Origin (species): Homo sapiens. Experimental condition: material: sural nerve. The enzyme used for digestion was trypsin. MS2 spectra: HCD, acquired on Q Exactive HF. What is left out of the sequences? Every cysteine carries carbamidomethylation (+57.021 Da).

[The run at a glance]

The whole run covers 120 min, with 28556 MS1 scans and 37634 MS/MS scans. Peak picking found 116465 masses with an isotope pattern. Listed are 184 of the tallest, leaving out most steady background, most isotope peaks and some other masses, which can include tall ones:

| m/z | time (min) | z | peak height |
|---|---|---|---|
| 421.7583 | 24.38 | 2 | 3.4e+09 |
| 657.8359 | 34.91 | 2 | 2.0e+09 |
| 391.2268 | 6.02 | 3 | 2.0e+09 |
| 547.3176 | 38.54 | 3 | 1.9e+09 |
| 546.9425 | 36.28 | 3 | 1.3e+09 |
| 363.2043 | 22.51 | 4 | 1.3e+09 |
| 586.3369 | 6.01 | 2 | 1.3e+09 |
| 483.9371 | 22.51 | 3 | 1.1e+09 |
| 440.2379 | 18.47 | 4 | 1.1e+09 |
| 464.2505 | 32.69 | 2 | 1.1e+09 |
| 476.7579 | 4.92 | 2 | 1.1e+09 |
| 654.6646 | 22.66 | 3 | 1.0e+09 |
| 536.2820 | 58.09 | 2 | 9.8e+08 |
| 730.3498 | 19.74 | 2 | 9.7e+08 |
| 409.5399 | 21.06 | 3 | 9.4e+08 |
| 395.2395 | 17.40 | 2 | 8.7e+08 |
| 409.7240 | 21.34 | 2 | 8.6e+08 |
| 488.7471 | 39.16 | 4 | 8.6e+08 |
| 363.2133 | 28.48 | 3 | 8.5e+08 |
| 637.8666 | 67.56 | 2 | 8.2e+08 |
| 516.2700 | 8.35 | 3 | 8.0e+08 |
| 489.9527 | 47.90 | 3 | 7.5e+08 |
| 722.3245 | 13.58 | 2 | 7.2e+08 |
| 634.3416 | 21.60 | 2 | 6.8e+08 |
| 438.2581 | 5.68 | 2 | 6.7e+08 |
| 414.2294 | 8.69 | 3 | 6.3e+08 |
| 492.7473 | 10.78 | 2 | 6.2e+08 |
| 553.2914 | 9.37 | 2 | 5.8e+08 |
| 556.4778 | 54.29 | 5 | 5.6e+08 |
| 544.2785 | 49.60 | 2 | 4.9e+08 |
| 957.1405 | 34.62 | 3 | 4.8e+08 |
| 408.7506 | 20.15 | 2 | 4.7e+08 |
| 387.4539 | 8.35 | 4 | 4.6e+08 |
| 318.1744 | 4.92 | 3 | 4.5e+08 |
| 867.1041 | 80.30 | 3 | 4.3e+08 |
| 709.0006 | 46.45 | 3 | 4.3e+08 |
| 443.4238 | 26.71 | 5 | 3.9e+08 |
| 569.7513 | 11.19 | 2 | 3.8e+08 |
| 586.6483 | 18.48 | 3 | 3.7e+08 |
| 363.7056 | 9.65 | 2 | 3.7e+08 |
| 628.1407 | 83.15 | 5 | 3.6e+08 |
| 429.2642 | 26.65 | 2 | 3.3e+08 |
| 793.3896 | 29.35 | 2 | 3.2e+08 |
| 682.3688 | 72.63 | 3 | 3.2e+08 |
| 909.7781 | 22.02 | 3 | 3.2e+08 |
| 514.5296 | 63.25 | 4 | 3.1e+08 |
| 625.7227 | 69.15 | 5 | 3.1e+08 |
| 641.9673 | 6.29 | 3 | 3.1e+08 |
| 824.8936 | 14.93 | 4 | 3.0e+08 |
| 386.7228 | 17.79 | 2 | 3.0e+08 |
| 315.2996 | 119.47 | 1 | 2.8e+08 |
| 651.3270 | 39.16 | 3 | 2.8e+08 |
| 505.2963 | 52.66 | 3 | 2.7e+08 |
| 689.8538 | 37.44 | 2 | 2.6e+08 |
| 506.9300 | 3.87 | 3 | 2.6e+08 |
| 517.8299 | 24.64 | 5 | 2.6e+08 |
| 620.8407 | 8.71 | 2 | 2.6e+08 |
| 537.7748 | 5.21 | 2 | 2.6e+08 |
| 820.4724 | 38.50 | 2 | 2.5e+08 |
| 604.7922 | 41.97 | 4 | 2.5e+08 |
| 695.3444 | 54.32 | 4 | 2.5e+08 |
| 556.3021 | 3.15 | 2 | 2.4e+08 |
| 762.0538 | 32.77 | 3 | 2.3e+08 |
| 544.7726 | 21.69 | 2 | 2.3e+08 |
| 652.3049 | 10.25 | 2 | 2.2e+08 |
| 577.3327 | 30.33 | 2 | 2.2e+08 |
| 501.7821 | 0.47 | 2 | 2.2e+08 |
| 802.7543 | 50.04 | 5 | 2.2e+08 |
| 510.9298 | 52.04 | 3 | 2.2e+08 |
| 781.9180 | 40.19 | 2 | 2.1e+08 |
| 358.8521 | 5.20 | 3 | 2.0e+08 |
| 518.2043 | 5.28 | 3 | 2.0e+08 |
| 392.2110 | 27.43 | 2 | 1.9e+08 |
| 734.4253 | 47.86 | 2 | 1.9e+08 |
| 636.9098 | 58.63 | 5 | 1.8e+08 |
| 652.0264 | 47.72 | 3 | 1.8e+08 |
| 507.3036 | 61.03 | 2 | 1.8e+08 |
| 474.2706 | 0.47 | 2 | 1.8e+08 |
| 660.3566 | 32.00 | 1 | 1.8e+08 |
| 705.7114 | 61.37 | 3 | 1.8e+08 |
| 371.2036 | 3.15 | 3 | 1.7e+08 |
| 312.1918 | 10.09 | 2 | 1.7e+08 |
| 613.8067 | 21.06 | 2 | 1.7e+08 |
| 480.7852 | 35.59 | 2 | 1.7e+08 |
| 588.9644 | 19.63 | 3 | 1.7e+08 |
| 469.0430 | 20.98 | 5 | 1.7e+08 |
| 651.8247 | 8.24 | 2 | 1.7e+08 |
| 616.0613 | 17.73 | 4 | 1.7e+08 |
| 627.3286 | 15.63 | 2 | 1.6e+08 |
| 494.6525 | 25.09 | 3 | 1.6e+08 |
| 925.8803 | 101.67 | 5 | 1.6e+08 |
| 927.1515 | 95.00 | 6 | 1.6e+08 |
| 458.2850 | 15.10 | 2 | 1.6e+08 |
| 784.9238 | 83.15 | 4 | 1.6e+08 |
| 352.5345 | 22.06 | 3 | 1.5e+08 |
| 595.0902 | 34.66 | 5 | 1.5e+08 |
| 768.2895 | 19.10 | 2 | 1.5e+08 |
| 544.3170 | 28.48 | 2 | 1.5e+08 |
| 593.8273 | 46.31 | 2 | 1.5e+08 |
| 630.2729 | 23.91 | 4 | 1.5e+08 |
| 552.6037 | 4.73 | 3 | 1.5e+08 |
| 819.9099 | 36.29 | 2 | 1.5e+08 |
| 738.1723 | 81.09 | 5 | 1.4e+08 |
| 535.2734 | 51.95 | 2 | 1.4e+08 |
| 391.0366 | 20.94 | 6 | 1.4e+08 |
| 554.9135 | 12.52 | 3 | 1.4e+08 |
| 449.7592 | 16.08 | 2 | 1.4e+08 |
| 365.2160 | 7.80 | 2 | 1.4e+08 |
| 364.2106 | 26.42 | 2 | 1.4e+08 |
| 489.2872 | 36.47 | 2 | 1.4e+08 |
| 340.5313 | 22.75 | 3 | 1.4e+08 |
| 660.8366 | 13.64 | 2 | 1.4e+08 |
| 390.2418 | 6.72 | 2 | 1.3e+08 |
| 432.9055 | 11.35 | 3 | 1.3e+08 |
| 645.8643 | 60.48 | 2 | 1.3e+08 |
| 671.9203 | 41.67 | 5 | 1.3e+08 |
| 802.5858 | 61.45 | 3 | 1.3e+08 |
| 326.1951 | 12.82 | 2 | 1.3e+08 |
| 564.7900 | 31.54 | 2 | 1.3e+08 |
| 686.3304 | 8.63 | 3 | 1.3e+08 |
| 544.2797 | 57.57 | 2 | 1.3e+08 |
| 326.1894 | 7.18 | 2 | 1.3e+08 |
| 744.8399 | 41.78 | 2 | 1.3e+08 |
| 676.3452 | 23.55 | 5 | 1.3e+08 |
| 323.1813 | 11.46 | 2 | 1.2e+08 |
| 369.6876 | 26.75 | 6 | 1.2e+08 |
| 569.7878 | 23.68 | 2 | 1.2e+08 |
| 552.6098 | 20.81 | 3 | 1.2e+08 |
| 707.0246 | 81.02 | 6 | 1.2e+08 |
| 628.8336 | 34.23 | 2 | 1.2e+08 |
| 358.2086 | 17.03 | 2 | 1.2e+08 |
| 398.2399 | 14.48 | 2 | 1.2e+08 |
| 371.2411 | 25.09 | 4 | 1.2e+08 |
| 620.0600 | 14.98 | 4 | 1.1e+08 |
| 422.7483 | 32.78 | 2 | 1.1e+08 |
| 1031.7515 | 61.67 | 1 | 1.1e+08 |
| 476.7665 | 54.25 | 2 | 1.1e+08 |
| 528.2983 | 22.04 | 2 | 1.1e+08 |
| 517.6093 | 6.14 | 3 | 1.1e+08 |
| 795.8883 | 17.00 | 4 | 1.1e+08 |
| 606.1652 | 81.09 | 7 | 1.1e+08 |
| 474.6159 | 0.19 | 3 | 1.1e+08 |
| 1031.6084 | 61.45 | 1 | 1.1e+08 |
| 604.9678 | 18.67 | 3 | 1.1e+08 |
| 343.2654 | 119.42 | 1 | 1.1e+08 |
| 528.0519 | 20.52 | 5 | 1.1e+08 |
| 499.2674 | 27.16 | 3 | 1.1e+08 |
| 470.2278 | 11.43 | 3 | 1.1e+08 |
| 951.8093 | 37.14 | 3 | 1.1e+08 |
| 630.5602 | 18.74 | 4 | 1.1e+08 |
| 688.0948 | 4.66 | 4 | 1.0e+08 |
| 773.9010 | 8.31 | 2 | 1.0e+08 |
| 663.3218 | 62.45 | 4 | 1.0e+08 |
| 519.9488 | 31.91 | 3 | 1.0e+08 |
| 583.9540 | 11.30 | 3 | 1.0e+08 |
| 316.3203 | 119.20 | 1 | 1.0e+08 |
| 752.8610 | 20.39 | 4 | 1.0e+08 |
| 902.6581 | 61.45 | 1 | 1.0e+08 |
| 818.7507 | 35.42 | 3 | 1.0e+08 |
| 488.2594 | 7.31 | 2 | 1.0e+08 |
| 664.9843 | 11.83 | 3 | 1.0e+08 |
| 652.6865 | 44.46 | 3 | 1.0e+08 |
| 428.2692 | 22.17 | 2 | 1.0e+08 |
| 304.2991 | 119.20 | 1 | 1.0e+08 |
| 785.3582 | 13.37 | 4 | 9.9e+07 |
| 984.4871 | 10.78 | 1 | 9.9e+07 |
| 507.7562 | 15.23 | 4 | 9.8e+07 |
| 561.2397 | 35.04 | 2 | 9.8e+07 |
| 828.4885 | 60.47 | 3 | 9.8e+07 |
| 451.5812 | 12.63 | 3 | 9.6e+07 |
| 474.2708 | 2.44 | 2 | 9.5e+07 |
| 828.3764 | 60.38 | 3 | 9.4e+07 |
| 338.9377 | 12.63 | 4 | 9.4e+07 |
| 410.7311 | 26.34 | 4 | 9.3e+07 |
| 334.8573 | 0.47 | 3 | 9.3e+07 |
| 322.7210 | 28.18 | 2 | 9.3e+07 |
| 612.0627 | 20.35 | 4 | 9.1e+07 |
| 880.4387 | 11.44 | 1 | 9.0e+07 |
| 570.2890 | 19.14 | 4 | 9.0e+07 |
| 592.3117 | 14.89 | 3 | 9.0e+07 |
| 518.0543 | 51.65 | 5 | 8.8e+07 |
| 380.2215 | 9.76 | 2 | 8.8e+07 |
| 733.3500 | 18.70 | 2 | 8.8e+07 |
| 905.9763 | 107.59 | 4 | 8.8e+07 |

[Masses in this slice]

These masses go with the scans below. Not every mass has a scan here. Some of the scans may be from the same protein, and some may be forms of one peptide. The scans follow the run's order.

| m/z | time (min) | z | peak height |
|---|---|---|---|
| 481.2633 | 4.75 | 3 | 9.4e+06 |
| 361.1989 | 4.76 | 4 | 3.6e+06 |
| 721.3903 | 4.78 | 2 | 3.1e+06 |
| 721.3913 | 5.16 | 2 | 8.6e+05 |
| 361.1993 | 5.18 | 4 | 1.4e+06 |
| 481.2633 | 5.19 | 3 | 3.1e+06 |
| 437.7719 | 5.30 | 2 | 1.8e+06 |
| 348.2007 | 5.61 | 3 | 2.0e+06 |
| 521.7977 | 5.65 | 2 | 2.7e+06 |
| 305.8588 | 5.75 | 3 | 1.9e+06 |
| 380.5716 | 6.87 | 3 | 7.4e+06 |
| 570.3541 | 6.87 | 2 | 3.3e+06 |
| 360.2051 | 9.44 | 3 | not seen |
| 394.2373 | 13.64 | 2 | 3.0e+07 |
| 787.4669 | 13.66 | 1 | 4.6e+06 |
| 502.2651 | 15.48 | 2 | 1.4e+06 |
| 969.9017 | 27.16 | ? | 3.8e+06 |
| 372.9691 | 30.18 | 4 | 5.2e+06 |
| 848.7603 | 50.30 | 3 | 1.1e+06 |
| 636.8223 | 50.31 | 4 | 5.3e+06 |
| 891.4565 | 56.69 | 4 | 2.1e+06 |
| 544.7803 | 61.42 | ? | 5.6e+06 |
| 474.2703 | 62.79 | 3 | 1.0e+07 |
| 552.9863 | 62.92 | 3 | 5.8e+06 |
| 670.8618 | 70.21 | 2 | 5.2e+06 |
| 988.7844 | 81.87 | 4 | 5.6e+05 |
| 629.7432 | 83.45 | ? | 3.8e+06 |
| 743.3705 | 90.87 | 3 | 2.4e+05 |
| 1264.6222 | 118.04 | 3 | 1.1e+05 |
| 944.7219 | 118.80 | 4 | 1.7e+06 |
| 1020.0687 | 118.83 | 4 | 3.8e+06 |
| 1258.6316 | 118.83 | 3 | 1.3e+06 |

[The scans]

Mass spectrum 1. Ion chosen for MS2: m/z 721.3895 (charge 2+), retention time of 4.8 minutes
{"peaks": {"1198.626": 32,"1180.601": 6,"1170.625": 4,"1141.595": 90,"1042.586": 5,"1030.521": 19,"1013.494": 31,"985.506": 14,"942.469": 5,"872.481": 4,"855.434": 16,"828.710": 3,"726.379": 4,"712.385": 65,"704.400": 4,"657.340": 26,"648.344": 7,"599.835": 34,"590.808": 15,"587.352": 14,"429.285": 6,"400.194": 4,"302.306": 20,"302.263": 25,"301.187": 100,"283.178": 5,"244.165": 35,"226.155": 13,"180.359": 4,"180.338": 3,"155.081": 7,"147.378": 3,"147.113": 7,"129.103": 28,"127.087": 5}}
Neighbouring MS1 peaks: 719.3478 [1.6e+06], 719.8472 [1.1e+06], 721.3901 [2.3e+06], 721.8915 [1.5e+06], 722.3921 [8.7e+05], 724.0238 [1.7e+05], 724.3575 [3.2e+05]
Potential peptides:
1. AGDRGLGVESAKGPK (confidence 99%)
Source protein: Isoform L-MPZ of Myelin protein P0 (MPZ, P25189-2)
Fragment ions: 147.11 y(1), 244.17 y(2), 301.19 y(3), 429.29 y(4), 587.35 y(6), 872.48 y(9), 1042.59 y(11), 400.19 b(4), 726.38 b(8), 855.43 b(9), 942.47 b(10), 1013.49 b(11), 1141.60 b(12), 1198.63 b(13), 648.34 b(14)(2+), 129.10 y(1)-H2O, 226.16 y(2)-H2O, 283.18 y(3)-H2O, 1180.60 b(13)-H2O, 590.81 b(13)-H2O(2+), 985.51 a(11), 1170.63 a(13), 712.39 precursor-H2O(2+), 127.09 internal GP-CO, 155.08 internal GP

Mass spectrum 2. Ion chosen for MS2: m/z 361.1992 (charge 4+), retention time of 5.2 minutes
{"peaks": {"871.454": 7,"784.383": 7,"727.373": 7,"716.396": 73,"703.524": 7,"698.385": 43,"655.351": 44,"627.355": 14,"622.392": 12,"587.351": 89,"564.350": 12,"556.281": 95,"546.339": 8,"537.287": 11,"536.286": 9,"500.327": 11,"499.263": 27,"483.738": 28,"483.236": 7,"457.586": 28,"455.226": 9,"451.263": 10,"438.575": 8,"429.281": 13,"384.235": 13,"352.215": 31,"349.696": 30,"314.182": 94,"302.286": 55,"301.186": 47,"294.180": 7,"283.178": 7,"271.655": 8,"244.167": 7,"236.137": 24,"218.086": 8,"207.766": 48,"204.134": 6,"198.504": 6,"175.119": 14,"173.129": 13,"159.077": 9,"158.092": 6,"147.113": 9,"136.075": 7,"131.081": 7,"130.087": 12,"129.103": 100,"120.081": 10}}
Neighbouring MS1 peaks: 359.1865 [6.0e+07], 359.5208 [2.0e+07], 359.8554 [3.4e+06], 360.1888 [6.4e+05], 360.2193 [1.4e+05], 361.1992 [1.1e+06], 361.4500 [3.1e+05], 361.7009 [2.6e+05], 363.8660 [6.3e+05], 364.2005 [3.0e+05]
The same neutral mass as scan 1, at another charge and at about the same time. Shared peaks include scan 1's y(1), y(2), y(3), y(4) and y(6).
Potential peptides:
1. AGDRGLGVESAKGPK (confidence 99%)
Source protein: Isoform L-MPZ of Myelin protein P0 (MPZ, P25189-2)
Fragment ions: 147.11 y(1), 244.17 y(2), 301.19 y(3), 429.28 y(4), 500.33 y(5), 587.35 y(6), 294.18 y(6)(2+), 716.40 y(7), 438.58 y(13)(3+), 457.59 y(14)(3+), 129.10 y(1)-H2O, 130.09 y(1)-NH3, 283.18 y(3)-H2O, 698.39 y(7)-H2O, 349.70 y(7)-H2O(2+), 384.24 internal RGLG

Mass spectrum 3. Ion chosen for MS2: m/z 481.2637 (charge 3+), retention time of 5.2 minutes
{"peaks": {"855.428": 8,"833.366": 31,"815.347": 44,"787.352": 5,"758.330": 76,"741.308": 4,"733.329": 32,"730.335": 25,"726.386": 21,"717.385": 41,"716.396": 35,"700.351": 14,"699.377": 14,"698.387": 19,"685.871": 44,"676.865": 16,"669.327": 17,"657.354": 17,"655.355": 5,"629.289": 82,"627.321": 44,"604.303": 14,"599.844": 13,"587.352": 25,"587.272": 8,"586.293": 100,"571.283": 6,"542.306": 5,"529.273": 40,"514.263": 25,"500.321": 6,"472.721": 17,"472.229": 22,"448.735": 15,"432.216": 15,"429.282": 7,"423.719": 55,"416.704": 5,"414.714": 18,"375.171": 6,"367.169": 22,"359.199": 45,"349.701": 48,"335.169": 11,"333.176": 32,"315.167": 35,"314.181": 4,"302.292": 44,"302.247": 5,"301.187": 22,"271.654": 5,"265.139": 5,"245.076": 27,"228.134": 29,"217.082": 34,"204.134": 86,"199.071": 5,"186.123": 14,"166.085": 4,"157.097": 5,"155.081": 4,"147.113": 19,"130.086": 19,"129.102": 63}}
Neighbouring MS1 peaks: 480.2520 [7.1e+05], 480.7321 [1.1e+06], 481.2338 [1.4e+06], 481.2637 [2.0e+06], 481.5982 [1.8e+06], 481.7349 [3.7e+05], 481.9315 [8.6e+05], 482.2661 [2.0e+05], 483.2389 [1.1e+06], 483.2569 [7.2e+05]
Same neutral mass as scan 2, in a different charge state and at about the same time. The peaks in common include that scan's y(1), y(3), y(4), y(5), y(6) and y(7).
Potential peptides:
1. AGDRGLGVESAKGPK (confidence 99%)
Source protein: Isoform L-MPZ of Myelin protein P0 (MPZ, P25189-2)
Fragment ions: 147.11 y(1), 301.19 y(3), 429.28 y(4), 500.32 y(5), 587.35 y(6), 716.40 y(7), 599.84 y(12)(2+), 657.35 y(13)(2+), 685.87 y(14)(2+), 627.32 b(7), 726.39 b(8), 855.43 b(9), 129.10 y(1)-H2O, 130.09 y(1)-NH3, 698.39 y(7)-H2O, 699.38 y(7)-NH3, 349.70 y(7)-H2O(2+), 676.87 y(14)-H2O(2+), 228.13 internal GLG

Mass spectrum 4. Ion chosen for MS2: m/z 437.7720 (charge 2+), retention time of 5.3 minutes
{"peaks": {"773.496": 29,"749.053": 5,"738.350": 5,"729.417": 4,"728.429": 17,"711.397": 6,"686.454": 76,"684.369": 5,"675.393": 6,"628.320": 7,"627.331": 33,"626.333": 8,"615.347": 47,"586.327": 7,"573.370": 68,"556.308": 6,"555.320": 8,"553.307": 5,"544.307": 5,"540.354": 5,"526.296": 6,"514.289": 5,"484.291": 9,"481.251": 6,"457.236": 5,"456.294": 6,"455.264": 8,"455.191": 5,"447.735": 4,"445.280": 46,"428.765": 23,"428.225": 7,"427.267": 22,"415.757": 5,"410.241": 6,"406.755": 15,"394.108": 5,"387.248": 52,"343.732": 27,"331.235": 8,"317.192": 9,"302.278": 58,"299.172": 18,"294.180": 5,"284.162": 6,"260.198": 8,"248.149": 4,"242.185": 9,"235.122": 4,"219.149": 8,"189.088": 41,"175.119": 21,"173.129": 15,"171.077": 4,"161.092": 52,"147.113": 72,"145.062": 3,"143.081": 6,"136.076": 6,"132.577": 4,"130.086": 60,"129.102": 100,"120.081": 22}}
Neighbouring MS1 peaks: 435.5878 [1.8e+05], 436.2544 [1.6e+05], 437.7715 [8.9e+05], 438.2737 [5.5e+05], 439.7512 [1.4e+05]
Potential peptides:
1. TSLKNALK (confidence 99%)
Source protein: Isoform L-MPZ of Myelin protein P0 (MPZ, P25189-2)
Fragment ions: 147.11 y(1), 260.20 y(2), 331.24 y(3), 445.28 y(4), 573.37 y(5), 686.45 y(6), 343.73 y(6)(2+), 773.50 y(7), 387.25 y(7)(2+), 189.09 b(2), 544.31 b(5), 615.35 b(6), 728.43 b(7), 129.10 y(1)-H2O, 130.09 y(1)-NH3, 242.19 y(2)-H2O, 427.27 y(4)-H2O, 171.08 b(2)-H2O, 284.16 b(3)-H2O, 526.30 b(5)-H2O, 299.17 b(6)-H2O(2+), 711.40 b(7)-NH3, 161.09 a(2), 428.77 precursor-H2O(2+)

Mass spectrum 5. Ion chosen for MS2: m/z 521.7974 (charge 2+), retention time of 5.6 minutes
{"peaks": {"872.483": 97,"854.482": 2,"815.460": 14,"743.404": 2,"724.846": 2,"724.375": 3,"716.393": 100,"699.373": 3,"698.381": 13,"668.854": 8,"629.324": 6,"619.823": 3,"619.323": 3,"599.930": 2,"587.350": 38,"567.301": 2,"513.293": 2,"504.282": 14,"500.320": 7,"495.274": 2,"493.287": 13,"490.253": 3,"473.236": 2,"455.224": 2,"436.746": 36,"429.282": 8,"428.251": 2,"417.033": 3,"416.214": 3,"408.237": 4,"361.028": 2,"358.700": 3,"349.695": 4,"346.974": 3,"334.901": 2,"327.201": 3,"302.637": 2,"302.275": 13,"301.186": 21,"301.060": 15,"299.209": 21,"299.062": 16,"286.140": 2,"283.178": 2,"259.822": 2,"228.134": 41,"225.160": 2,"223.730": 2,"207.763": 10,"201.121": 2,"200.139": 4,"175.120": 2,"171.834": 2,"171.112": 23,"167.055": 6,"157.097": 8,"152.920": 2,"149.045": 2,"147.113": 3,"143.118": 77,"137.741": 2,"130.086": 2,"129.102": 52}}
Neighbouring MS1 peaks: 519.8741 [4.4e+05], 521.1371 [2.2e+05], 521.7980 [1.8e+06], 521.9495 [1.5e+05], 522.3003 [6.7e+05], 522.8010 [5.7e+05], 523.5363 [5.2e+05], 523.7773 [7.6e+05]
Relative to scan 1, this peptide measures about 399.18 Da lighter. Shared peaks include scan 1's y(1), y(3), y(4), y(6) and y(9). Shifted by that mass: that scan's b(8) to 327.20 (b(4) here).
Potential peptides:
1. GLGVESAKGPK (confidence 99%)
Source protein: Isoform L-MPZ of Myelin protein P0 (MPZ, P25189-2)
Fragment ions: 147.11 y(1), 301.19 y(3), 429.28 y(4), 500.32 y(5), 587.35 y(6), 716.39 y(7), 358.70 y(7)(2+), 815.46 y(8), 408.24 y(8)(2+), 872.48 y(9), 436.75 y(9)(2+), 493.29 y(10)(2+), 171.11 b(2), 228.13 b(3), 327.20 b(4), 129.10 y(1)-H2O, 130.09 y(1)-NH3, 283.18 y(3)-H2O, 698.38 y(7)-H2O, 699.37 y(7)-NH3, 349.70 y(7)-H2O(2+), 143.12 a(2), 200.14 a(3), 299.21 a(4), 157.10 internal GV, 286.14 internal GVE, 416.21 internal ESAK

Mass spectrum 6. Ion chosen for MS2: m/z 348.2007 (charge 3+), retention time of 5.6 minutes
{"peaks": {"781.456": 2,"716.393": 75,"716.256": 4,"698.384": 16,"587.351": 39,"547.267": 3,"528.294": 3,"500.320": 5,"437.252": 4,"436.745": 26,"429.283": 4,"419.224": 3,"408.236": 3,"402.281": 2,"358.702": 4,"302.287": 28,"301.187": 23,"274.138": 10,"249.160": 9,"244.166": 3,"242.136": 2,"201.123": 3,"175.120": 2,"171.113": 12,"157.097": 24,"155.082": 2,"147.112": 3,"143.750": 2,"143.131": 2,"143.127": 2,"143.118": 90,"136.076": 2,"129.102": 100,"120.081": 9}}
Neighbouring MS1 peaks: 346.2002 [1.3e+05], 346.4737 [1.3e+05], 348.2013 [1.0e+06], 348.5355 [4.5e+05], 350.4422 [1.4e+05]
Same neutral mass as scan 5, at another charge and at about the same time. Recurring here: scan 5's y(3), y(4), y(5), y(6), y(7), y(7)(2+), y(8)(2+) and y(9)(2+).
Potential peptides:
1. GLGVESAKGPK (confidence 99%)
Source protein: Isoform L-MPZ of Myelin protein P0 (MPZ, P25189-2)
Fragment ions: 147.11 y(1), 244.17 y(2), 301.19 y(3), 429.28 y(4), 500.32 y(5), 587.35 y(6), 716.39 y(7), 358.70 y(7)(2+), 408.24 y(8)(2+), 436.75 y(9)(2+), 171.11 b(2), 129.10 y(1)-H2O, 698.38 y(7)-H2O, 143.12 a(2), 155.08 internal GP, 157.10 internal GV

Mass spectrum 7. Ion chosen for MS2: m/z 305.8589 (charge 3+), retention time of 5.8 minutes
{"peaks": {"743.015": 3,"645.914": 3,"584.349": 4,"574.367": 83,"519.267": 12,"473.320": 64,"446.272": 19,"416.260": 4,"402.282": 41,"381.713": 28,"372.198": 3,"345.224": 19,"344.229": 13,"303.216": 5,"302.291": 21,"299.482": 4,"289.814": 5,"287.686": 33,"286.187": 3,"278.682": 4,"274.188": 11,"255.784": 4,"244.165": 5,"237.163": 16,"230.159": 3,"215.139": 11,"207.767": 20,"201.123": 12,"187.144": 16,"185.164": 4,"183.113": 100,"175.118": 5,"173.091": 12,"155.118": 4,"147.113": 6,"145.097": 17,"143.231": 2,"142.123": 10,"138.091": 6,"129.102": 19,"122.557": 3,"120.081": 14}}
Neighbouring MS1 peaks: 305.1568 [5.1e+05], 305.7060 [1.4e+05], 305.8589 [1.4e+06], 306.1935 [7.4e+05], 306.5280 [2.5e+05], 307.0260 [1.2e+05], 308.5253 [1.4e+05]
Potential peptides:
1. EVITAVRK (confidence 99%)
Source protein: Collagen alpha-3(VI) chain (COL6A3, P12111)
Fragment ions: 147.11 y(1), 303.22 y(2), 402.28 y(3), 473.32 y(4), 237.16 y(4)(2+), 574.37 y(5), 287.69 y(5)(2+), 344.23 y(6)(2+), 129.10 y(1)-H2O, 286.19 y(2)-NH3, 278.68 y(5)-H2O(2+), 201.12 a(2), 145.10 internal TA-CO, 173.09 internal TA, 187.14 internal IT-CO, 215.14 internal IT

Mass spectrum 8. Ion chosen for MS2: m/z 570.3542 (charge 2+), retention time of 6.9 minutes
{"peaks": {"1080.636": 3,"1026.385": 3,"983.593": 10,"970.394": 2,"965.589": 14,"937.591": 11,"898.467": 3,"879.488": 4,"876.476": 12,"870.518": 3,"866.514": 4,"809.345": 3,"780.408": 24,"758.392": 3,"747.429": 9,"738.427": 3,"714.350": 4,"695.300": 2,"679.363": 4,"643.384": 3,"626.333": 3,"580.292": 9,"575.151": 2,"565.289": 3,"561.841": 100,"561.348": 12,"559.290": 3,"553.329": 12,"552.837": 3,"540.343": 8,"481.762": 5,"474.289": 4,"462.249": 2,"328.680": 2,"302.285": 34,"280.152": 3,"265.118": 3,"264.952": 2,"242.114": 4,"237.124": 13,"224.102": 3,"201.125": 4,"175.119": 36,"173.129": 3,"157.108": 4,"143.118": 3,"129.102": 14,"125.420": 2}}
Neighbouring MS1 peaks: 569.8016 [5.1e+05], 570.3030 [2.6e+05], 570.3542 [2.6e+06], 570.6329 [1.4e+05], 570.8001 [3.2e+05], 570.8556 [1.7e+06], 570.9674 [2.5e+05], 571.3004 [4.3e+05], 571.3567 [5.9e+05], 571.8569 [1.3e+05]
Potential peptides:
1. RLNIGPSKVR (confidence 99%)
Source protein: Collagen alpha-3(VI) chain (COL6A3, P12111)
Fragment ions: 175.12 y(1), 643.38 y(6), 870.52 y(8), 983.59 y(9), 738.43 b(7), 866.51 b(8), 965.59 b(9), 157.11 y(1)-H2O, 474.29 b(9)-H2O(2+), 937.59 a(9), 561.35 precursor-H2O(2+), 561.84 precursor-NH3(2+), 224.10 internal GPS-H2O, 242.11 internal GPS

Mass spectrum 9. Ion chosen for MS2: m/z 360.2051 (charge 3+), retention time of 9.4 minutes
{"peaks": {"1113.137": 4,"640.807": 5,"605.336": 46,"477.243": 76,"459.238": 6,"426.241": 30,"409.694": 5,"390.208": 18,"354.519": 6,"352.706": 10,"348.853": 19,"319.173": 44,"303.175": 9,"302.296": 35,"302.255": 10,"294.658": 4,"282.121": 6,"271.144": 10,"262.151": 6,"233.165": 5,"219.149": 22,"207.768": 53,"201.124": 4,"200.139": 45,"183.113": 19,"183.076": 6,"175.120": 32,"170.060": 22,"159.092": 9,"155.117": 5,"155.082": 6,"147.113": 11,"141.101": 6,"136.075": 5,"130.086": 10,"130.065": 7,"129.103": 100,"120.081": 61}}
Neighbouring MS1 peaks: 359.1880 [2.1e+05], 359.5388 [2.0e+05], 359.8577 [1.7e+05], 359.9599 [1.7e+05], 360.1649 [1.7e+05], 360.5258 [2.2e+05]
Potential peptides:
1. NLFVKSAGSR (confidence 99%)
Source protein: Collagen alpha-3(VI) chain (COL6A3, P12111)
Fragment ions: 175.12 y(1), 262.15 y(2), 319.17 y(3), 390.21 y(4), 477.24 y(5), 605.34 y(6), 303.18 y(6)(2+), 352.71 y(7)(2+), 426.24 y(8)(2+), 459.24 y(5)-H2O, 294.66 y(6)-NH3(2+), 200.14 a(2), 120.08 imm F

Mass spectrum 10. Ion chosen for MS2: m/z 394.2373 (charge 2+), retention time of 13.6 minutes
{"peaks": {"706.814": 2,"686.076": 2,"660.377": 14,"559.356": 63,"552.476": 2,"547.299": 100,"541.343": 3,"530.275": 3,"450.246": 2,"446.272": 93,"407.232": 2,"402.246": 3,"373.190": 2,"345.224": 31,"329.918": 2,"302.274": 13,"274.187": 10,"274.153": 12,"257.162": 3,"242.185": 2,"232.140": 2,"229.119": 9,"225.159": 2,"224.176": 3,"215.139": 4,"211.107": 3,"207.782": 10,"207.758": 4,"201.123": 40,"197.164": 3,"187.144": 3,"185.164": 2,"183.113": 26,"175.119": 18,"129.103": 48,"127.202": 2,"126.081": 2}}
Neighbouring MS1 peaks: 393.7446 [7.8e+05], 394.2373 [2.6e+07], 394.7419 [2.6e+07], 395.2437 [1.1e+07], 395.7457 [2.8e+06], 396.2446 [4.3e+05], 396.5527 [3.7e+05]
Compared with scan 7, this peptide measures about 128.09 Da lighter. Shifted by that mass: that scan's y(2) to 175.12 (y(1) here), y(3) to 274.19 (y(2) here), y(4) to 345.22 (y(3) here), y(5) to 446.27 (y(4) here).
Potential peptides:
1. EVITAVR (confidence 99%)
Source protein: Collagen alpha-3(VI) chain (COL6A3, P12111)
Fragment ions: 175.12 y(1), 274.19 y(2), 345.22 y(3), 446.27 y(4), 559.36 y(5), 229.12 b(2), 257.16 y(2)-NH3, 541.34 y(5)-H2O, 211.11 b(2)-H2O, 201.12 a(2), 187.14 internal IT-CO, 215.14 internal IT

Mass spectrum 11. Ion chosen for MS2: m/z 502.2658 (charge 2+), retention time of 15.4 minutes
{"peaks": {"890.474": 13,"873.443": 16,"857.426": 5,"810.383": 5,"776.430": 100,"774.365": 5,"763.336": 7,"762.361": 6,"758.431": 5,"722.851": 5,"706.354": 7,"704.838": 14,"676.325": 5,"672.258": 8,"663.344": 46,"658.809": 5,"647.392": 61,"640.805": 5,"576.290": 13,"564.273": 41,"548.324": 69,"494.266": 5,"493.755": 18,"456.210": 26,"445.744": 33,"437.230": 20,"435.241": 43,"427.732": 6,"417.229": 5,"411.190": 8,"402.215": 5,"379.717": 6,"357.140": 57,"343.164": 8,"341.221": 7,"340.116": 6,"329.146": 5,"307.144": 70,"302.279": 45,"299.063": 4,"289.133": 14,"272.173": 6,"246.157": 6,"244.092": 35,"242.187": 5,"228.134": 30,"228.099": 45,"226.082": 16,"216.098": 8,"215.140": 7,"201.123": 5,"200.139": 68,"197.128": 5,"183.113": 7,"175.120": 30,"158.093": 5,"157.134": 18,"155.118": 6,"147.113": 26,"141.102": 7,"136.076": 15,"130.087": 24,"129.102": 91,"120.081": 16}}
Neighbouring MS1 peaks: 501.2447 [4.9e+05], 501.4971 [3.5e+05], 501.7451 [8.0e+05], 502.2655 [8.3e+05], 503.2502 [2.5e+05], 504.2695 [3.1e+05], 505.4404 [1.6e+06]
Potential peptides:
1. [+42.0106]-ANEVIKCK (confidence 99%)
Source protein: Alcohol dehydrogenase class-3 (ADH5, P11766)
Fragment ions: 147.11 y(1), 307.14 y(2), 435.24 y(3), 548.32 y(4), 647.39 y(5), 776.43 y(6), 890.47 y(7), 445.74 y(7)(2+), 228.10 b(2), 357.14 b(3), 456.21 b(4), 857.43 b(7), 129.10 y(1)-H2O, 130.09 y(1)-NH3, 289.13 y(2)-H2O, 417.23 y(3)-H2O, 758.43 y(6)-H2O, 379.72 y(6)-H2O(2+), 873.44 y(7)-NH3, 437.23 y(7)-NH3(2+), 340.12 b(3)-NH3, 329.15 a(3), 493.76 precursor-NH3(2+), 216.10 internal NE-CO, 226.08 internal NE-H2O, 242.19 internal IK, 244.09 internal NE, 343.16 internal NEV, 402.22 internal IKC

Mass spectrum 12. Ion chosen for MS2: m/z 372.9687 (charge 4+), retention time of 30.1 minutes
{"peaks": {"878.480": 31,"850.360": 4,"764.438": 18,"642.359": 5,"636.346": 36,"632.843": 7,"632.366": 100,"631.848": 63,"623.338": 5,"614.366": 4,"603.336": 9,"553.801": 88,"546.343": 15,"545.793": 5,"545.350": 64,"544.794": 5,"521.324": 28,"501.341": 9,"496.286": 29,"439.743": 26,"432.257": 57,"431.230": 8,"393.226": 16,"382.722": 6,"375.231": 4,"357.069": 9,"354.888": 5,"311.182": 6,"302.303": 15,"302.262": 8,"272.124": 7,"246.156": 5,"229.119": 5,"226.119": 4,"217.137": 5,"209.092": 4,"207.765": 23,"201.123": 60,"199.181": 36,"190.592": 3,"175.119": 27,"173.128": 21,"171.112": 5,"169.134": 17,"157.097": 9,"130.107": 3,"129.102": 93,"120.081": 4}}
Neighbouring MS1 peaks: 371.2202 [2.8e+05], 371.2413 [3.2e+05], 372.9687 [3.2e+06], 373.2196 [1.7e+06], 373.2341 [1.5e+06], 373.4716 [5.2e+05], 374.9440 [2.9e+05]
Potential peptides:
1. IIGVDINKDKFAR (confidence 99%)
Source protein: Alcohol dehydrogenase class-3 (ADH5, P11766)
Fragment ions: 175.12 y(1), 246.16 y(2), 393.23 y(3), 521.32 y(4), 636.35 y(5), 764.44 y(6), 382.72 y(6)(2+), 878.48 y(7), 439.74 y(7)(2+), 496.29 y(8)(2+), 553.80 y(9)(2+), 603.34 y(10)(2+), 631.85 y(11)(2+), 431.23 y(7)-NH3(2+), 544.79 y(9)-H2O(2+), 623.34 y(11)-NH3(2+), 199.18 a(2), 129.10 internal GV-CO, 157.10 internal GV, 171.11 internal IG, 201.12 internal DI-CO, 229.12 internal DI, 272.12 internal GVD, 120.08 imm F, 130.11 internal GV-CO+i

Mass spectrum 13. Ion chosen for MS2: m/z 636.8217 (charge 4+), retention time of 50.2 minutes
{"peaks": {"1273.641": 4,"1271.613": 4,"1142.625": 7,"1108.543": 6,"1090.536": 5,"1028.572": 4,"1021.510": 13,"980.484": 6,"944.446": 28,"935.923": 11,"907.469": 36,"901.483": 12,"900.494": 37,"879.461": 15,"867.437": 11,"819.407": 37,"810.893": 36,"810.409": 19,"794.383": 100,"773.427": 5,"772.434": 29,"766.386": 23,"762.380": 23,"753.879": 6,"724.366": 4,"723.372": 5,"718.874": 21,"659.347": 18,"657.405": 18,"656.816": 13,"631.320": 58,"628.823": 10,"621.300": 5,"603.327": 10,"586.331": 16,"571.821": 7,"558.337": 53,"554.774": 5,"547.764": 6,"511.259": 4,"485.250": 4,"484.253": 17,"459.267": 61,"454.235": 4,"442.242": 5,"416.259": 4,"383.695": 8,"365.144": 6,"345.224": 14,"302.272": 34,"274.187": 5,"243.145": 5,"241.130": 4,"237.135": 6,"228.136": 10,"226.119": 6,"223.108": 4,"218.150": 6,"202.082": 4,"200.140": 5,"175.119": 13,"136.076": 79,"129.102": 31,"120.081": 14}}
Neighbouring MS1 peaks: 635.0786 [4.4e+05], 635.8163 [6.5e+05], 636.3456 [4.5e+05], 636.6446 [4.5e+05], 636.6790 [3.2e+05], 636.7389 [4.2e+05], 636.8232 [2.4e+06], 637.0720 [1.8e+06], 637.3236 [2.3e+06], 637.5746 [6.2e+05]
Potential peptides:
1. TRPEFYLNSYMNKQDVVNAVR (confidence 99%)
Source protein: Collagen alpha-3(VI) chain (COL6A3, P12111)
Fragment ions: 175.12 y(1), 274.19 y(2), 345.22 y(3), 459.27 y(4), 558.34 y(5), 657.41 y(6), 772.43 y(7), 900.49 y(8), 1028.57 y(9), 1142.63 y(10), 571.82 y(10)(2+), 718.87 y(12)(2+), 762.38 y(13)(2+), 819.41 y(14)(2+), 484.25 b(4), 631.32 b(5), 794.38 b(6), 907.47 b(7), 454.24 b(7)(2+), 1021.51 b(8), 511.26 b(8)(2+), 1108.54 b(9), 554.77 b(9)(2+), 1271.61 b(10), 944.45 b(15)(2+), 442.24 y(4)-NH3, 628.82 y(11)-NH3(2+), 753.88 y(13)-NH3(2+), 810.41 y(14)-H2O(2+), 810.89 y(14)-NH3(2+), 867.44 y(15)-NH3(2+), 241.13 b(2)-NH3, 1090.54 b(9)-H2O, 935.92 b(15)-NH3(2+), 603.33 a(5), 766.39 a(6), 200.14 internal LN-CO, 202.08 internal NS, 228.14 internal LN, 243.15 internal NK, 365.14 internal NSY, 120.08 imm F, 136.08 imm Y

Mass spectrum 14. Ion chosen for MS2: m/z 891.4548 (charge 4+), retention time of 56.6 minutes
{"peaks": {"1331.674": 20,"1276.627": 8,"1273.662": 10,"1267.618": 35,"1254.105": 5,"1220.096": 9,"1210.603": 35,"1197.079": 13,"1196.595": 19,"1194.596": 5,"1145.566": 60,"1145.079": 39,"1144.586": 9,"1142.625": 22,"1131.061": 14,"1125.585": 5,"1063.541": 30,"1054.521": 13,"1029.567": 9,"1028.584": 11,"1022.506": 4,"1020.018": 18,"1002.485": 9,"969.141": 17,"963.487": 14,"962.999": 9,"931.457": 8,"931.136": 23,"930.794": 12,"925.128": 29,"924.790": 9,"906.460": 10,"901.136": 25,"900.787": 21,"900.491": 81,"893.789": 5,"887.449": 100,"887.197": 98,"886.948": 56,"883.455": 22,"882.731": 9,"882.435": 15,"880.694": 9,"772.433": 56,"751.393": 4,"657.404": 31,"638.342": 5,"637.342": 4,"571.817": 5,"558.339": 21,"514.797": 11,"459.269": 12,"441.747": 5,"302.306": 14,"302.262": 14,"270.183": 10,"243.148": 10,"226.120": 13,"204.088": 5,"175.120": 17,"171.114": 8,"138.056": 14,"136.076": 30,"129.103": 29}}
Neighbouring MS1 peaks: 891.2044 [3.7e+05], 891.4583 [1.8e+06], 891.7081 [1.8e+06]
Potential peptides:
1. VAVVQYSDRTRPEFYLNSYMNKQDVVNAVR via the M+1 peak (confidence 99%)
Source protein: Collagen alpha-3(VI) chain (COL6A3, P12111)
Fragment ions: 175.12 y(1), 459.27 y(4), 558.34 y(5), 657.40 y(6), 772.43 y(7), 900.49 y(8), 1028.58 y(9), 514.80 y(9)(2+), 1142.63 y(10), 571.82 y(10)(2+), 1273.66 y(11), 637.34 y(11)(2+), 900.79 y(22)(3+), 1022.51 y(25)(3+), 171.11 b(2), 270.18 b(3), 638.34 b(11)(2+), 751.39 b(13)(2+), 906.46 b(15)(2+), 963.00 b(16)(2+), 1020.02 b(17)(2+), 1063.54 b(18)(2+), 1145.08 b(19)(2+), 1210.60 b(20)(2+), 1267.62 b(21)(2+), 1331.67 b(22)(2+), 930.79 b(23)(3+), 969.14 b(24)(3+), 883.46 y(8)-NH3, 441.75 y(8)-H2O(2+), 1125.59 y(10)-NH3, 1054.52 b(18)-H2O(2+), 886.95 precursor-NH3(4+), 243.15 internal NK, 136.08 imm Y, 887.20 precursor-NH3(4+)+i, 887.45 precursor-NH3(4+)+2i, 931.14 b(23)(3+)+i

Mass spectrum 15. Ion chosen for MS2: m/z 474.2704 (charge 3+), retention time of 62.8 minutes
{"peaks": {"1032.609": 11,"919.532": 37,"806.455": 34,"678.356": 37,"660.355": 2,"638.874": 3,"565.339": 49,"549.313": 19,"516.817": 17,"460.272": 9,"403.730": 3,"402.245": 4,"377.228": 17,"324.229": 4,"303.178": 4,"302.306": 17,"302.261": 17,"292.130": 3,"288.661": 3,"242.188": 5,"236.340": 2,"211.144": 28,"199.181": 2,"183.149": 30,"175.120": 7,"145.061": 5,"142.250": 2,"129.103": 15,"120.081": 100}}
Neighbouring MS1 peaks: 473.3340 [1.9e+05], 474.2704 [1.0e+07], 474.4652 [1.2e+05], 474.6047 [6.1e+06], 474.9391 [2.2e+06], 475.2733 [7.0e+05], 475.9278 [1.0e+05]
Potential peptides:
1. SGFPLLKEFVQR (confidence 99%)
Source protein: Collagen alpha-3(VI) chain (COL6A3, P12111)
Fragment ions: 175.12 y(1), 303.18 y(2), 402.25 y(3), 549.31 y(4), 678.36 y(5), 806.46 y(6), 403.73 y(6)(2+), 919.53 y(7), 460.27 y(7)(2+), 1032.61 y(8), 516.82 y(8)(2+), 565.34 y(9)(2+), 377.23 y(9)(3+), 638.87 y(10)(2+), 145.06 b(2), 292.13 b(3), 660.36 y(5)-H2O, 183.15 internal PL-CO, 211.14 internal PL, 242.19 internal LK, 324.23 internal PLL, 120.08 imm F

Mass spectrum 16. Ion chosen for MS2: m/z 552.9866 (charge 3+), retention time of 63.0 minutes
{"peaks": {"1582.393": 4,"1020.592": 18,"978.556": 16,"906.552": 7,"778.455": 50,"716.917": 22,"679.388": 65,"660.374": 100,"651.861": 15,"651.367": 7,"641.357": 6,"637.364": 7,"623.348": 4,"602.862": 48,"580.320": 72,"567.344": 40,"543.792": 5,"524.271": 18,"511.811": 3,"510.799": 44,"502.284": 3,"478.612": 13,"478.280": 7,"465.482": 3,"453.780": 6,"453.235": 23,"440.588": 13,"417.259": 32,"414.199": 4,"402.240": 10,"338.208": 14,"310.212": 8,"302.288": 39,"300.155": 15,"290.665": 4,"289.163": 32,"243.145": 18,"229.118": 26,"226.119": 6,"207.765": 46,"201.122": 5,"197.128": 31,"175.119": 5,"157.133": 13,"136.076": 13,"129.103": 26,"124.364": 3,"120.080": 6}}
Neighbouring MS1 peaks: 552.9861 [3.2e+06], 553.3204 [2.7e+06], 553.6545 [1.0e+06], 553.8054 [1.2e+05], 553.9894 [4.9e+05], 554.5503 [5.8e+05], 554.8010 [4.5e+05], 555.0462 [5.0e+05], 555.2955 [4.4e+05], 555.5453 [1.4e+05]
Potential peptides:
1. [-17.0265]-QIIDAINKVVYKGGR (confidence 99%)
Source protein: Collagen alpha-3(VI) chain (COL6A3, P12111)
Fragment ions: 175.12 y(1), 289.16 y(3), 417.26 y(4), 580.32 y(5), 290.67 y(5)(2+), 679.39 y(6), 778.46 y(7), 906.55 y(8), 453.78 y(8)(2+), 1020.59 y(9), 510.80 y(9)(2+), 567.34 y(10)(2+), 602.86 y(11)(2+), 660.37 y(12)(2+), 440.59 y(12)(3+), 716.92 y(13)(2+), 478.28 y(13)(3+), 338.21 b(3), 453.24 b(4), 524.27 b(5), 978.56 b(9), 502.28 y(9)-NH3(2+), 651.37 y(12)-H2O(2+), 651.86 y(12)-NH3(2+), 197.13 a(2), 310.21 a(3), 201.12 internal ID-CO, 229.12 internal ID, 243.15 internal NK, 300.16 internal IDA, 414.20 internal DAIN, 136.08 imm Y

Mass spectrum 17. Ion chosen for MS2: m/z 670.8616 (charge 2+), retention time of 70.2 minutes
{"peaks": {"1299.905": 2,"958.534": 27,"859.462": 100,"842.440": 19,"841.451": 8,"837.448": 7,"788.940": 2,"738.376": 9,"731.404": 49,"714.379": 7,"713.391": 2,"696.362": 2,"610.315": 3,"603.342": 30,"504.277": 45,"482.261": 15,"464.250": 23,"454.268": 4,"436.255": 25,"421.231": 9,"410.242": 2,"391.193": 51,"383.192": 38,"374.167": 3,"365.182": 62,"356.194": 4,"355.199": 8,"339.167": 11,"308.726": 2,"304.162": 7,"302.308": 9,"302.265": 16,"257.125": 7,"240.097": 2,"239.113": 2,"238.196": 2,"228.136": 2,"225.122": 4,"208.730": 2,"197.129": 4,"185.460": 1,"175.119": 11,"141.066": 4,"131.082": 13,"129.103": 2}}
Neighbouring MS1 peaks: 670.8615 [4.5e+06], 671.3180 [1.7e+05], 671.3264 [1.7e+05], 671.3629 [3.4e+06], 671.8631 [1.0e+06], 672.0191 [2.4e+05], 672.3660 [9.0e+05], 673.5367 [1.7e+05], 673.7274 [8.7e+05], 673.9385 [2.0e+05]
Potential peptides:
1. [-17.0265]-QLGTVQQVISER (confidence 99%)
Source protein: Collagen alpha-3(VI) chain (COL6A3, P12111)
Fragment ions: 175.12 y(1), 304.16 y(2), 391.19 y(3), 504.28 y(4), 603.34 y(5), 731.40 y(6), 859.46 y(7), 958.53 y(8), 225.12 b(2), 383.19 b(4), 482.26 b(5), 610.32 b(6), 738.38 b(7), 837.45 b(8), 374.17 y(3)-NH3, 713.39 y(6)-H2O, 714.38 y(6)-NH3, 841.45 y(7)-H2O, 842.44 y(7)-NH3, 421.23 y(7)-H2O(2+), 365.18 b(4)-H2O, 464.25 b(5)-H2O, 197.13 a(2), 355.20 a(4), 454.27 a(5), 228.14 internal VQ, 257.13 internal QQ, 356.19 internal VQQ

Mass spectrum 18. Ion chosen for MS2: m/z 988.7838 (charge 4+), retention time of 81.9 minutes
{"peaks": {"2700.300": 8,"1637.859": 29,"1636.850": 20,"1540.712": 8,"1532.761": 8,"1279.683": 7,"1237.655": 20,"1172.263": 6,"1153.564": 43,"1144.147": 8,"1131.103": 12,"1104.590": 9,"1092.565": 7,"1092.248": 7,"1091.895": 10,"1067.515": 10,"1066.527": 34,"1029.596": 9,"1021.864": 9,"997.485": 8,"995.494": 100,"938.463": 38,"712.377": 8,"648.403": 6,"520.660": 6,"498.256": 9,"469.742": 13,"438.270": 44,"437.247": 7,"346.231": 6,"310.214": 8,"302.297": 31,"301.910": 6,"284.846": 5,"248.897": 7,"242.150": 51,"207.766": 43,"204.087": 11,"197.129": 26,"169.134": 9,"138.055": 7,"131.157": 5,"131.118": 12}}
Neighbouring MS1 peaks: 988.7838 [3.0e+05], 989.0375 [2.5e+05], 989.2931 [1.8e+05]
Potential peptides:
1. LQPVLQPLPSPGVGGKRDVVFLIDGSQSAGPEFQYVR via the M+1 peak (confidence 90%)
Source protein: Collagen alpha-3(VI) chain (COL6A3, P12111)
Fragment ions: 437.25 y(3), 712.38 y(5), 938.46 y(7), 469.74 y(7)(2+), 995.49 y(8), 498.26 y(8)(2+), 1066.53 y(9), 1153.56 y(10), 1540.71 y(14), 1636.85 y(31)(2+), 242.15 b(2), 438.27 b(4), 169.13 internal PV-CO, 197.13 internal PV, 310.21 internal PVL, 648.40 internal PVLQPL

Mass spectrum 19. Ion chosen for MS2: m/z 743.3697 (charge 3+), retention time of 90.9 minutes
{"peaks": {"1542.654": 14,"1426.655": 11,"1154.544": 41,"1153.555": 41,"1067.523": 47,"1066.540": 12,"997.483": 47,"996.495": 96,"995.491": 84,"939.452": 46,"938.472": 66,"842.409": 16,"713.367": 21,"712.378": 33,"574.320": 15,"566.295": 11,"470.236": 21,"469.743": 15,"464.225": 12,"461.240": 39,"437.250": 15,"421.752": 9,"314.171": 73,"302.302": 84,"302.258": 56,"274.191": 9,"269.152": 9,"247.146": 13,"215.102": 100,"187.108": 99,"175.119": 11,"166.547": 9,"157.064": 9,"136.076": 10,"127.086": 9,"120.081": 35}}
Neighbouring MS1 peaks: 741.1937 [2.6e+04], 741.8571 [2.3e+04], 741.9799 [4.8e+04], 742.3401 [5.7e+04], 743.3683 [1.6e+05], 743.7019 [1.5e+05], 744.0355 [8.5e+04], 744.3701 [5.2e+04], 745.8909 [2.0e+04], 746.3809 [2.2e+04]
Potential peptides:
1. DVVFLIDGSQSAGPEFQ[+0.9840]YVR (confidence 75%)
2. DVVFLIDGSQSAGPEFQYVR via the M+1 peak (confidence 15%)
3. DVVFLIDGSQ[+0.9840]SAGPEFQYVR (confidence 5%)
Source protein: Collagen alpha-3(VI) chain (COL6A3, P12111)
Fragment ions (top candidate): 175.12 y(1), 274.19 y(2), 437.25 y(3), 566.30 y(4), 713.37 y(5), 842.41 y(6), 939.45 y(7), 470.24 y(7)(2+), 996.50 y(8), 1067.52 y(9), 1154.54 y(10), 1426.66 y(13), 215.10 b(2), 314.17 b(3), 461.24 b(4), 574.32 b(5), 187.11 a(2), 247.15 internal VF, 120.08 imm F, 136.08 imm Y

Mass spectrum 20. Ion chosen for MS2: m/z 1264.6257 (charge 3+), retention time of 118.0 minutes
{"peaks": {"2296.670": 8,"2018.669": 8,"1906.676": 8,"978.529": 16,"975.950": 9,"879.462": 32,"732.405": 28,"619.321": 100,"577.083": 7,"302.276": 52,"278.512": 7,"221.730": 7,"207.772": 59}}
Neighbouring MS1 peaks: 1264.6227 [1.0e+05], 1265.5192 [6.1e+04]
Potential peptides:
1. SSIM[+15.9949]AFAIGN[+0.9840]KGADQAELEEIAFDSSLVFIPAEFR via the M+1 peak (confidence 30%)
2. SSIM[+15.9949]AFAIGNKGADQAELEEIAFDSSLVFIPAEFR via the M+2 peak (confidence 20%)
3. SSIM[+15.9949]AFAIGNKGADQ[+0.9840]AELEEIAFDSSLVFIPAEFR via the M+1 peak (confidence 10%)
4. anything else (confidence 40%)
Deamidation and a 13C precursor both add about 1 Da.
Source protein: Collagen alpha-3(VI) chain (COL6A3, P12111), if the peptide is right
Fragment ions (top candidate): 619.32 y(5), 732.41 y(6), 879.46 y(7), 978.53 y(8), 975.95 b(19)(2+)

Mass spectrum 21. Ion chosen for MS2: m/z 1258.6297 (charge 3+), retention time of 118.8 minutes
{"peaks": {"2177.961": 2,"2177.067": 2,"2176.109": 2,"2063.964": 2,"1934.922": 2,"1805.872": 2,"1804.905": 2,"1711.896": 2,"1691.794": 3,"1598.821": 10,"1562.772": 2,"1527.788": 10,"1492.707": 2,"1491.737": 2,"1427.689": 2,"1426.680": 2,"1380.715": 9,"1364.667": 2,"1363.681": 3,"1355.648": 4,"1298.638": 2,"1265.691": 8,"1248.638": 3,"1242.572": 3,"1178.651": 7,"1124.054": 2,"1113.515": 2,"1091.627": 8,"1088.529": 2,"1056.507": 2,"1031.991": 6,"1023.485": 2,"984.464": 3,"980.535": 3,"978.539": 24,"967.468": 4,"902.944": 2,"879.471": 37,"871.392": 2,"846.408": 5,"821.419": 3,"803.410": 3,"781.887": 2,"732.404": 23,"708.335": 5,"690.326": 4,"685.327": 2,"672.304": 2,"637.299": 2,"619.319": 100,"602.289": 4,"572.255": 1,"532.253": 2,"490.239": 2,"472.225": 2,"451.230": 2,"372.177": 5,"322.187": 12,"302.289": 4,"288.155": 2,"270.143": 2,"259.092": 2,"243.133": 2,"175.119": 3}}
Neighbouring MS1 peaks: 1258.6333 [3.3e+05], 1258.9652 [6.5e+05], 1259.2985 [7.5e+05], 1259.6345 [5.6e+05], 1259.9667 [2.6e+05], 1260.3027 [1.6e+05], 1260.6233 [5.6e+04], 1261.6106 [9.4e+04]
Potential peptides:
1. SSIMAFAIGNKGADQAELEEIAFDSSLVFIPAEFR (confidence 99%)
Source protein: Collagen alpha-3(VI) chain (COL6A3, P12111)
Fragment ions: 175.12 y(1), 322.19 y(2), 451.23 y(3), 619.32 y(5), 732.40 y(6), 879.47 y(7), 978.54 y(8), 1091.63 y(9), 1178.65 y(10), 1265.69 y(11), 1380.72 y(12), 1527.79 y(13), 1598.82 y(14), 1711.90 y(15), 288.16 b(3), 490.24 b(5), 637.30 b(6), 708.34 b(7), 821.42 b(8), 1248.64 b(13), 1363.68 b(14), 1491.74 b(15), 1562.77 b(16), 781.89 b(16)(2+), 1691.79 b(17), 846.41 b(17)(2+), 1804.91 b(18), 902.94 b(18)(2+), 967.47 b(19)(2+), 1031.99 b(20)(2+), 1088.53 b(21)(2+), 1124.05 b(22)(2+), 602.29 y(5)-NH3, 270.14 b(3)-H2O, 472.23 b(5)-H2O, 690.33 b(7)-H2O, 803.41 b(8)-H2O, 1023.49 b(20)-NH3(2+), 243.13 internal EL, 259.09 internal EE, 372.18 internal ELE

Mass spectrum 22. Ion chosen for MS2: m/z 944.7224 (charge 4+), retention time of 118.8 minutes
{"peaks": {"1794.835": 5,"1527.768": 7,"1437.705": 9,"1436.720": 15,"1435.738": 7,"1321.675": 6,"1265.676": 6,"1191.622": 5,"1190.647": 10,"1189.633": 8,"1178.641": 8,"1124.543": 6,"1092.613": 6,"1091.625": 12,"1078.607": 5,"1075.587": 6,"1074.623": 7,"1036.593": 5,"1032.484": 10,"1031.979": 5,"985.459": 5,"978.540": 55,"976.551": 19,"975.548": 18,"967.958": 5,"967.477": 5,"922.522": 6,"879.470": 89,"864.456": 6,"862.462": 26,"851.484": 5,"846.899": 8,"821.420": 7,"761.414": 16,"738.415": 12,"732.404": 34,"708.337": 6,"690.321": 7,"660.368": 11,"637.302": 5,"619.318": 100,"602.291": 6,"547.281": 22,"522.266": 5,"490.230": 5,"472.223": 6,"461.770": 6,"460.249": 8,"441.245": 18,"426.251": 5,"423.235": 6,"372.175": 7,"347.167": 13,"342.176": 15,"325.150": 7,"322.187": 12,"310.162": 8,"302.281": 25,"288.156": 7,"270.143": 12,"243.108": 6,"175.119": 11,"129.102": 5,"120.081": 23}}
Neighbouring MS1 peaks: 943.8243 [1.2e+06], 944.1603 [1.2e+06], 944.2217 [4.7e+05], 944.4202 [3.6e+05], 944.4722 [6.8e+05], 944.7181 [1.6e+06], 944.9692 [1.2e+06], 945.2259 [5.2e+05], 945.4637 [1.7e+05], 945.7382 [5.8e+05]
Potential peptides:
1. SSIMAFAIGN[+0.9840]KGADQAELEEIAFDSSLVFIPAEFR via the M+1 peak (confidence 70%)
2. SSIMAFAIGNKGADQ[+0.9840]AELEEIAFDSSLVFIPAEFR via the M+1 peak (confidence 20%)
Source protein: Collagen alpha-3(VI) chain (COL6A3, P12111)
Fragment ions (top candidate): 175.12 y(1), 322.19 y(2), 522.27 y(4), 619.32 y(5), 310.16 y(5)(2+), 732.40 y(6), 879.47 y(7), 978.54 y(8), 1091.63 y(9), 1178.64 y(10), 1265.68 y(11), 1527.77 y(13), 288.16 b(3), 490.23 b(5), 637.30 b(6), 708.34 b(7), 821.42 b(8), 846.90 b(17)(2+), 967.96 b(19)(2+), 1032.48 b(20)(2+), 1124.54 b(22)(2+), 602.29 y(5)-NH3, 270.14 b(3)-H2O, 472.22 b(5)-H2O, 690.32 b(7)-H2O, 372.18 internal ELE, 120.08 imm F

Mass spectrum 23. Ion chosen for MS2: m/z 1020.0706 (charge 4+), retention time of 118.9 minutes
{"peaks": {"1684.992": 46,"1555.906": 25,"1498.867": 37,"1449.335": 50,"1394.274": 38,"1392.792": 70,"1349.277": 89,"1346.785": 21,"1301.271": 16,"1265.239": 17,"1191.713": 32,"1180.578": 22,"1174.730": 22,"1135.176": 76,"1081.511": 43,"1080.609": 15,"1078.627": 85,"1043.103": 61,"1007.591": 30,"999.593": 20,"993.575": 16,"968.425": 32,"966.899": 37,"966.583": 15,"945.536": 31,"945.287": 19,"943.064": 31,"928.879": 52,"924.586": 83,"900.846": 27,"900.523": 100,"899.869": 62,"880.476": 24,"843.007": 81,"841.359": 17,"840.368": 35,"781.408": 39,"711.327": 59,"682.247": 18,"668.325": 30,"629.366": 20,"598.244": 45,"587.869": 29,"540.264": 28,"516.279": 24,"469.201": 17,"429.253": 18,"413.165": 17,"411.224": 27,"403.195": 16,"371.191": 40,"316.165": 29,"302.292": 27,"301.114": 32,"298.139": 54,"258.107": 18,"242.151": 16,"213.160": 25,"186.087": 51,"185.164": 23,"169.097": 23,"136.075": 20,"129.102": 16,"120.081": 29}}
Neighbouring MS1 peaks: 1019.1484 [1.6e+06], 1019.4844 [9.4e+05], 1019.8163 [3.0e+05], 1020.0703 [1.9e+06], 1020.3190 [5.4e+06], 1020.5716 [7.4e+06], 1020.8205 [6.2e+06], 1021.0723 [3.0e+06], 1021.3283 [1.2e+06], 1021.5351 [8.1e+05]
Potential peptides:
1. NADPAELEQIVLSPAFILAAESLPKIGDLHPQIVNLLK (confidence 99%)
Source protein: Collagen alpha-3(VI) chain (COL6A3, P12111)
Fragment ions: 924.59 y(8), 1174.73 y(10), 587.87 y(10)(2+), 1346.79 y(12), 1684.99 y(15), 843.01 y(15)(2+), 943.06 y(17)(2+), 1007.59 y(18)(2+), 1043.10 y(19)(2+), 1078.63 y(20)(2+), 1135.18 y(21)(2+), 1191.71 y(22)(2+), 1265.24 y(23)(2+), 1349.28 y(25)(2+), 899.87 y(25)(3+), 1392.79 y(26)(2+), 928.88 y(26)(3+), 1449.34 y(27)(2+), 966.58 y(27)(3+), 1498.87 y(28)(2+), 999.59 y(28)(3+), 186.09 b(2), 301.11 b(3), 469.20 b(5), 598.24 b(6), 711.33 b(7), 840.37 b(8), 968.43 b(9), 1081.51 b(10), 1180.58 b(11), 129.10 y(1)-H2O, 169.10 internal PA, 185.16 internal IV-CO, 213.16 internal IV, 242.15 internal QI, 258.11 internal EQ, 298.14 internal PAE, 316.17 internal PAF, 371.19 internal LEQ, 403.20 internal SPAF, 411.22 internal PAEL, 413.17 internal DPAE, 540.26 internal PAELE, 668.33 internal PAELEQ, 120.08 imm F

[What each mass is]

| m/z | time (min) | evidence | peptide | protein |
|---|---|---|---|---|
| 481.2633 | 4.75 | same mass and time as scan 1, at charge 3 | AGDRGLGVESAKGPK | MPZ |
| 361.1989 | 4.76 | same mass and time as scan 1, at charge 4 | AGDRGLGVESAKGPK | MPZ |
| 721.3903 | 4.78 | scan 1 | AGDRGLGVESAKGPK | MPZ |
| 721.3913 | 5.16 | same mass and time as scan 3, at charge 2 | AGDRGLGVESAKGPK | MPZ |
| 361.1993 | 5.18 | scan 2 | AGDRGLGVESAKGPK | MPZ |
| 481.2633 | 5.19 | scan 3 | AGDRGLGVESAKGPK | MPZ |
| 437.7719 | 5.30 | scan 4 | TSLKNALK | MPZ |
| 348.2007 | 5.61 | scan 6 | GLGVESAKGPK | MPZ |
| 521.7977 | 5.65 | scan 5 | GLGVESAKGPK | MPZ |
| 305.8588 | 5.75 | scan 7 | EVITAVRK | COL6A3 |
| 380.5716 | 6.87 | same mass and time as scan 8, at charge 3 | RLNIGPSKVR | COL6A3 |
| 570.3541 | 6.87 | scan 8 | RLNIGPSKVR | COL6A3 |
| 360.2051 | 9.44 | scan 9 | NLFVKSAGSR | COL6A3 |
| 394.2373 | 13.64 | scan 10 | EVITAVR | COL6A3 |
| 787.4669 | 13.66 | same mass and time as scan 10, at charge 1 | EVITAVR | COL6A3 |
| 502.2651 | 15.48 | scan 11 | [+42.0106]-ANEVIKCK | ADH5 |
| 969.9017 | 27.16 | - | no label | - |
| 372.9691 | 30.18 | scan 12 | IIGVDINKDKFAR | ADH5 |
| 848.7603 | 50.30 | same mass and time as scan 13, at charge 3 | TRPEFYLNSYMNKQDVVNAVR | COL6A3 |
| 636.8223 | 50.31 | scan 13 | TRPEFYLNSYMNKQDVVNAVR | COL6A3 |
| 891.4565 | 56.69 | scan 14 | VAVVQYSDRTRPEFYLNSYMNKQDVVNAVR via the M+1 peak | COL6A3 |
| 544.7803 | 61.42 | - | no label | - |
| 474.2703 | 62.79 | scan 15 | SGFPLLKEFVQR | COL6A3 |
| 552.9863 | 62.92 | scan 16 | [-17.0265]-QIIDAINKVVYKGGR | COL6A3 |
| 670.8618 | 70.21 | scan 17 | [-17.0265]-QLGTVQQVISER | COL6A3 |
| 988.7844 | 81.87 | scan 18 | LQPVLQPLPSPGVGGKRDVVFLIDGSQSAGPEFQYVR via the M+1 peak | COL6A3 |
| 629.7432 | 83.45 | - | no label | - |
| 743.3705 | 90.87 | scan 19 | DVVFLIDGSQSAGPEFQ[+0.9840]YVR (modification uncertain) | COL6A3 |
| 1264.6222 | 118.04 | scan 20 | SSIM[+15.9949]AFAIGN[+0.9840]KGADQAELEEIAFDSSLVFIPAEFR via the M+1 peak (only a guess) | COL6A3, if the peptide is right |
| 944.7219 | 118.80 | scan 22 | SSIMAFAIGN[+0.9840]KGADQAELEEIAFDSSLVFIPAEFR via the M+1 peak (uncertain) | COL6A3 |
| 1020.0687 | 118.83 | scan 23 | NADPAELEQIVLSPAFILAAESLPKIGDLHPQIVNLLK | COL6A3 |
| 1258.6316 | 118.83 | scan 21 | SSIMAFAIGNKGADQAELEEIAFDSSLVFIPAEFR | COL6A3 |

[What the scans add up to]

- Scans 1, 2, 3, 4, 5 and 6: 3 peptides of Isoform L-MPZ of Myelin protein P0 (MPZ, P25189-2). These scans cover residues 254-268 and 295-302 of its 311 residues.
- Scans 7, 8, 9, 10, 13, 14, 15, 16, 17, 18, 19, 21, 22 and 23: 13 peptides of Collagen alpha-3(VI) chain (COL6A3, P12111). These scans cover residues 507-514, 575-609, 977-1014, 1042-1053, 1067-1096, 1193-1204, 1216-1252, 1465-1474, 1526-1535 and 1701-1715 of its 3177 residues. Scan 20 may belong here too.
- Scans 11 and 12: 2 peptides of Alcohol dehydrogenase class-3 (ADH5, P11766). These scans cover residues 2-9 and 219-231 of its 374 residues.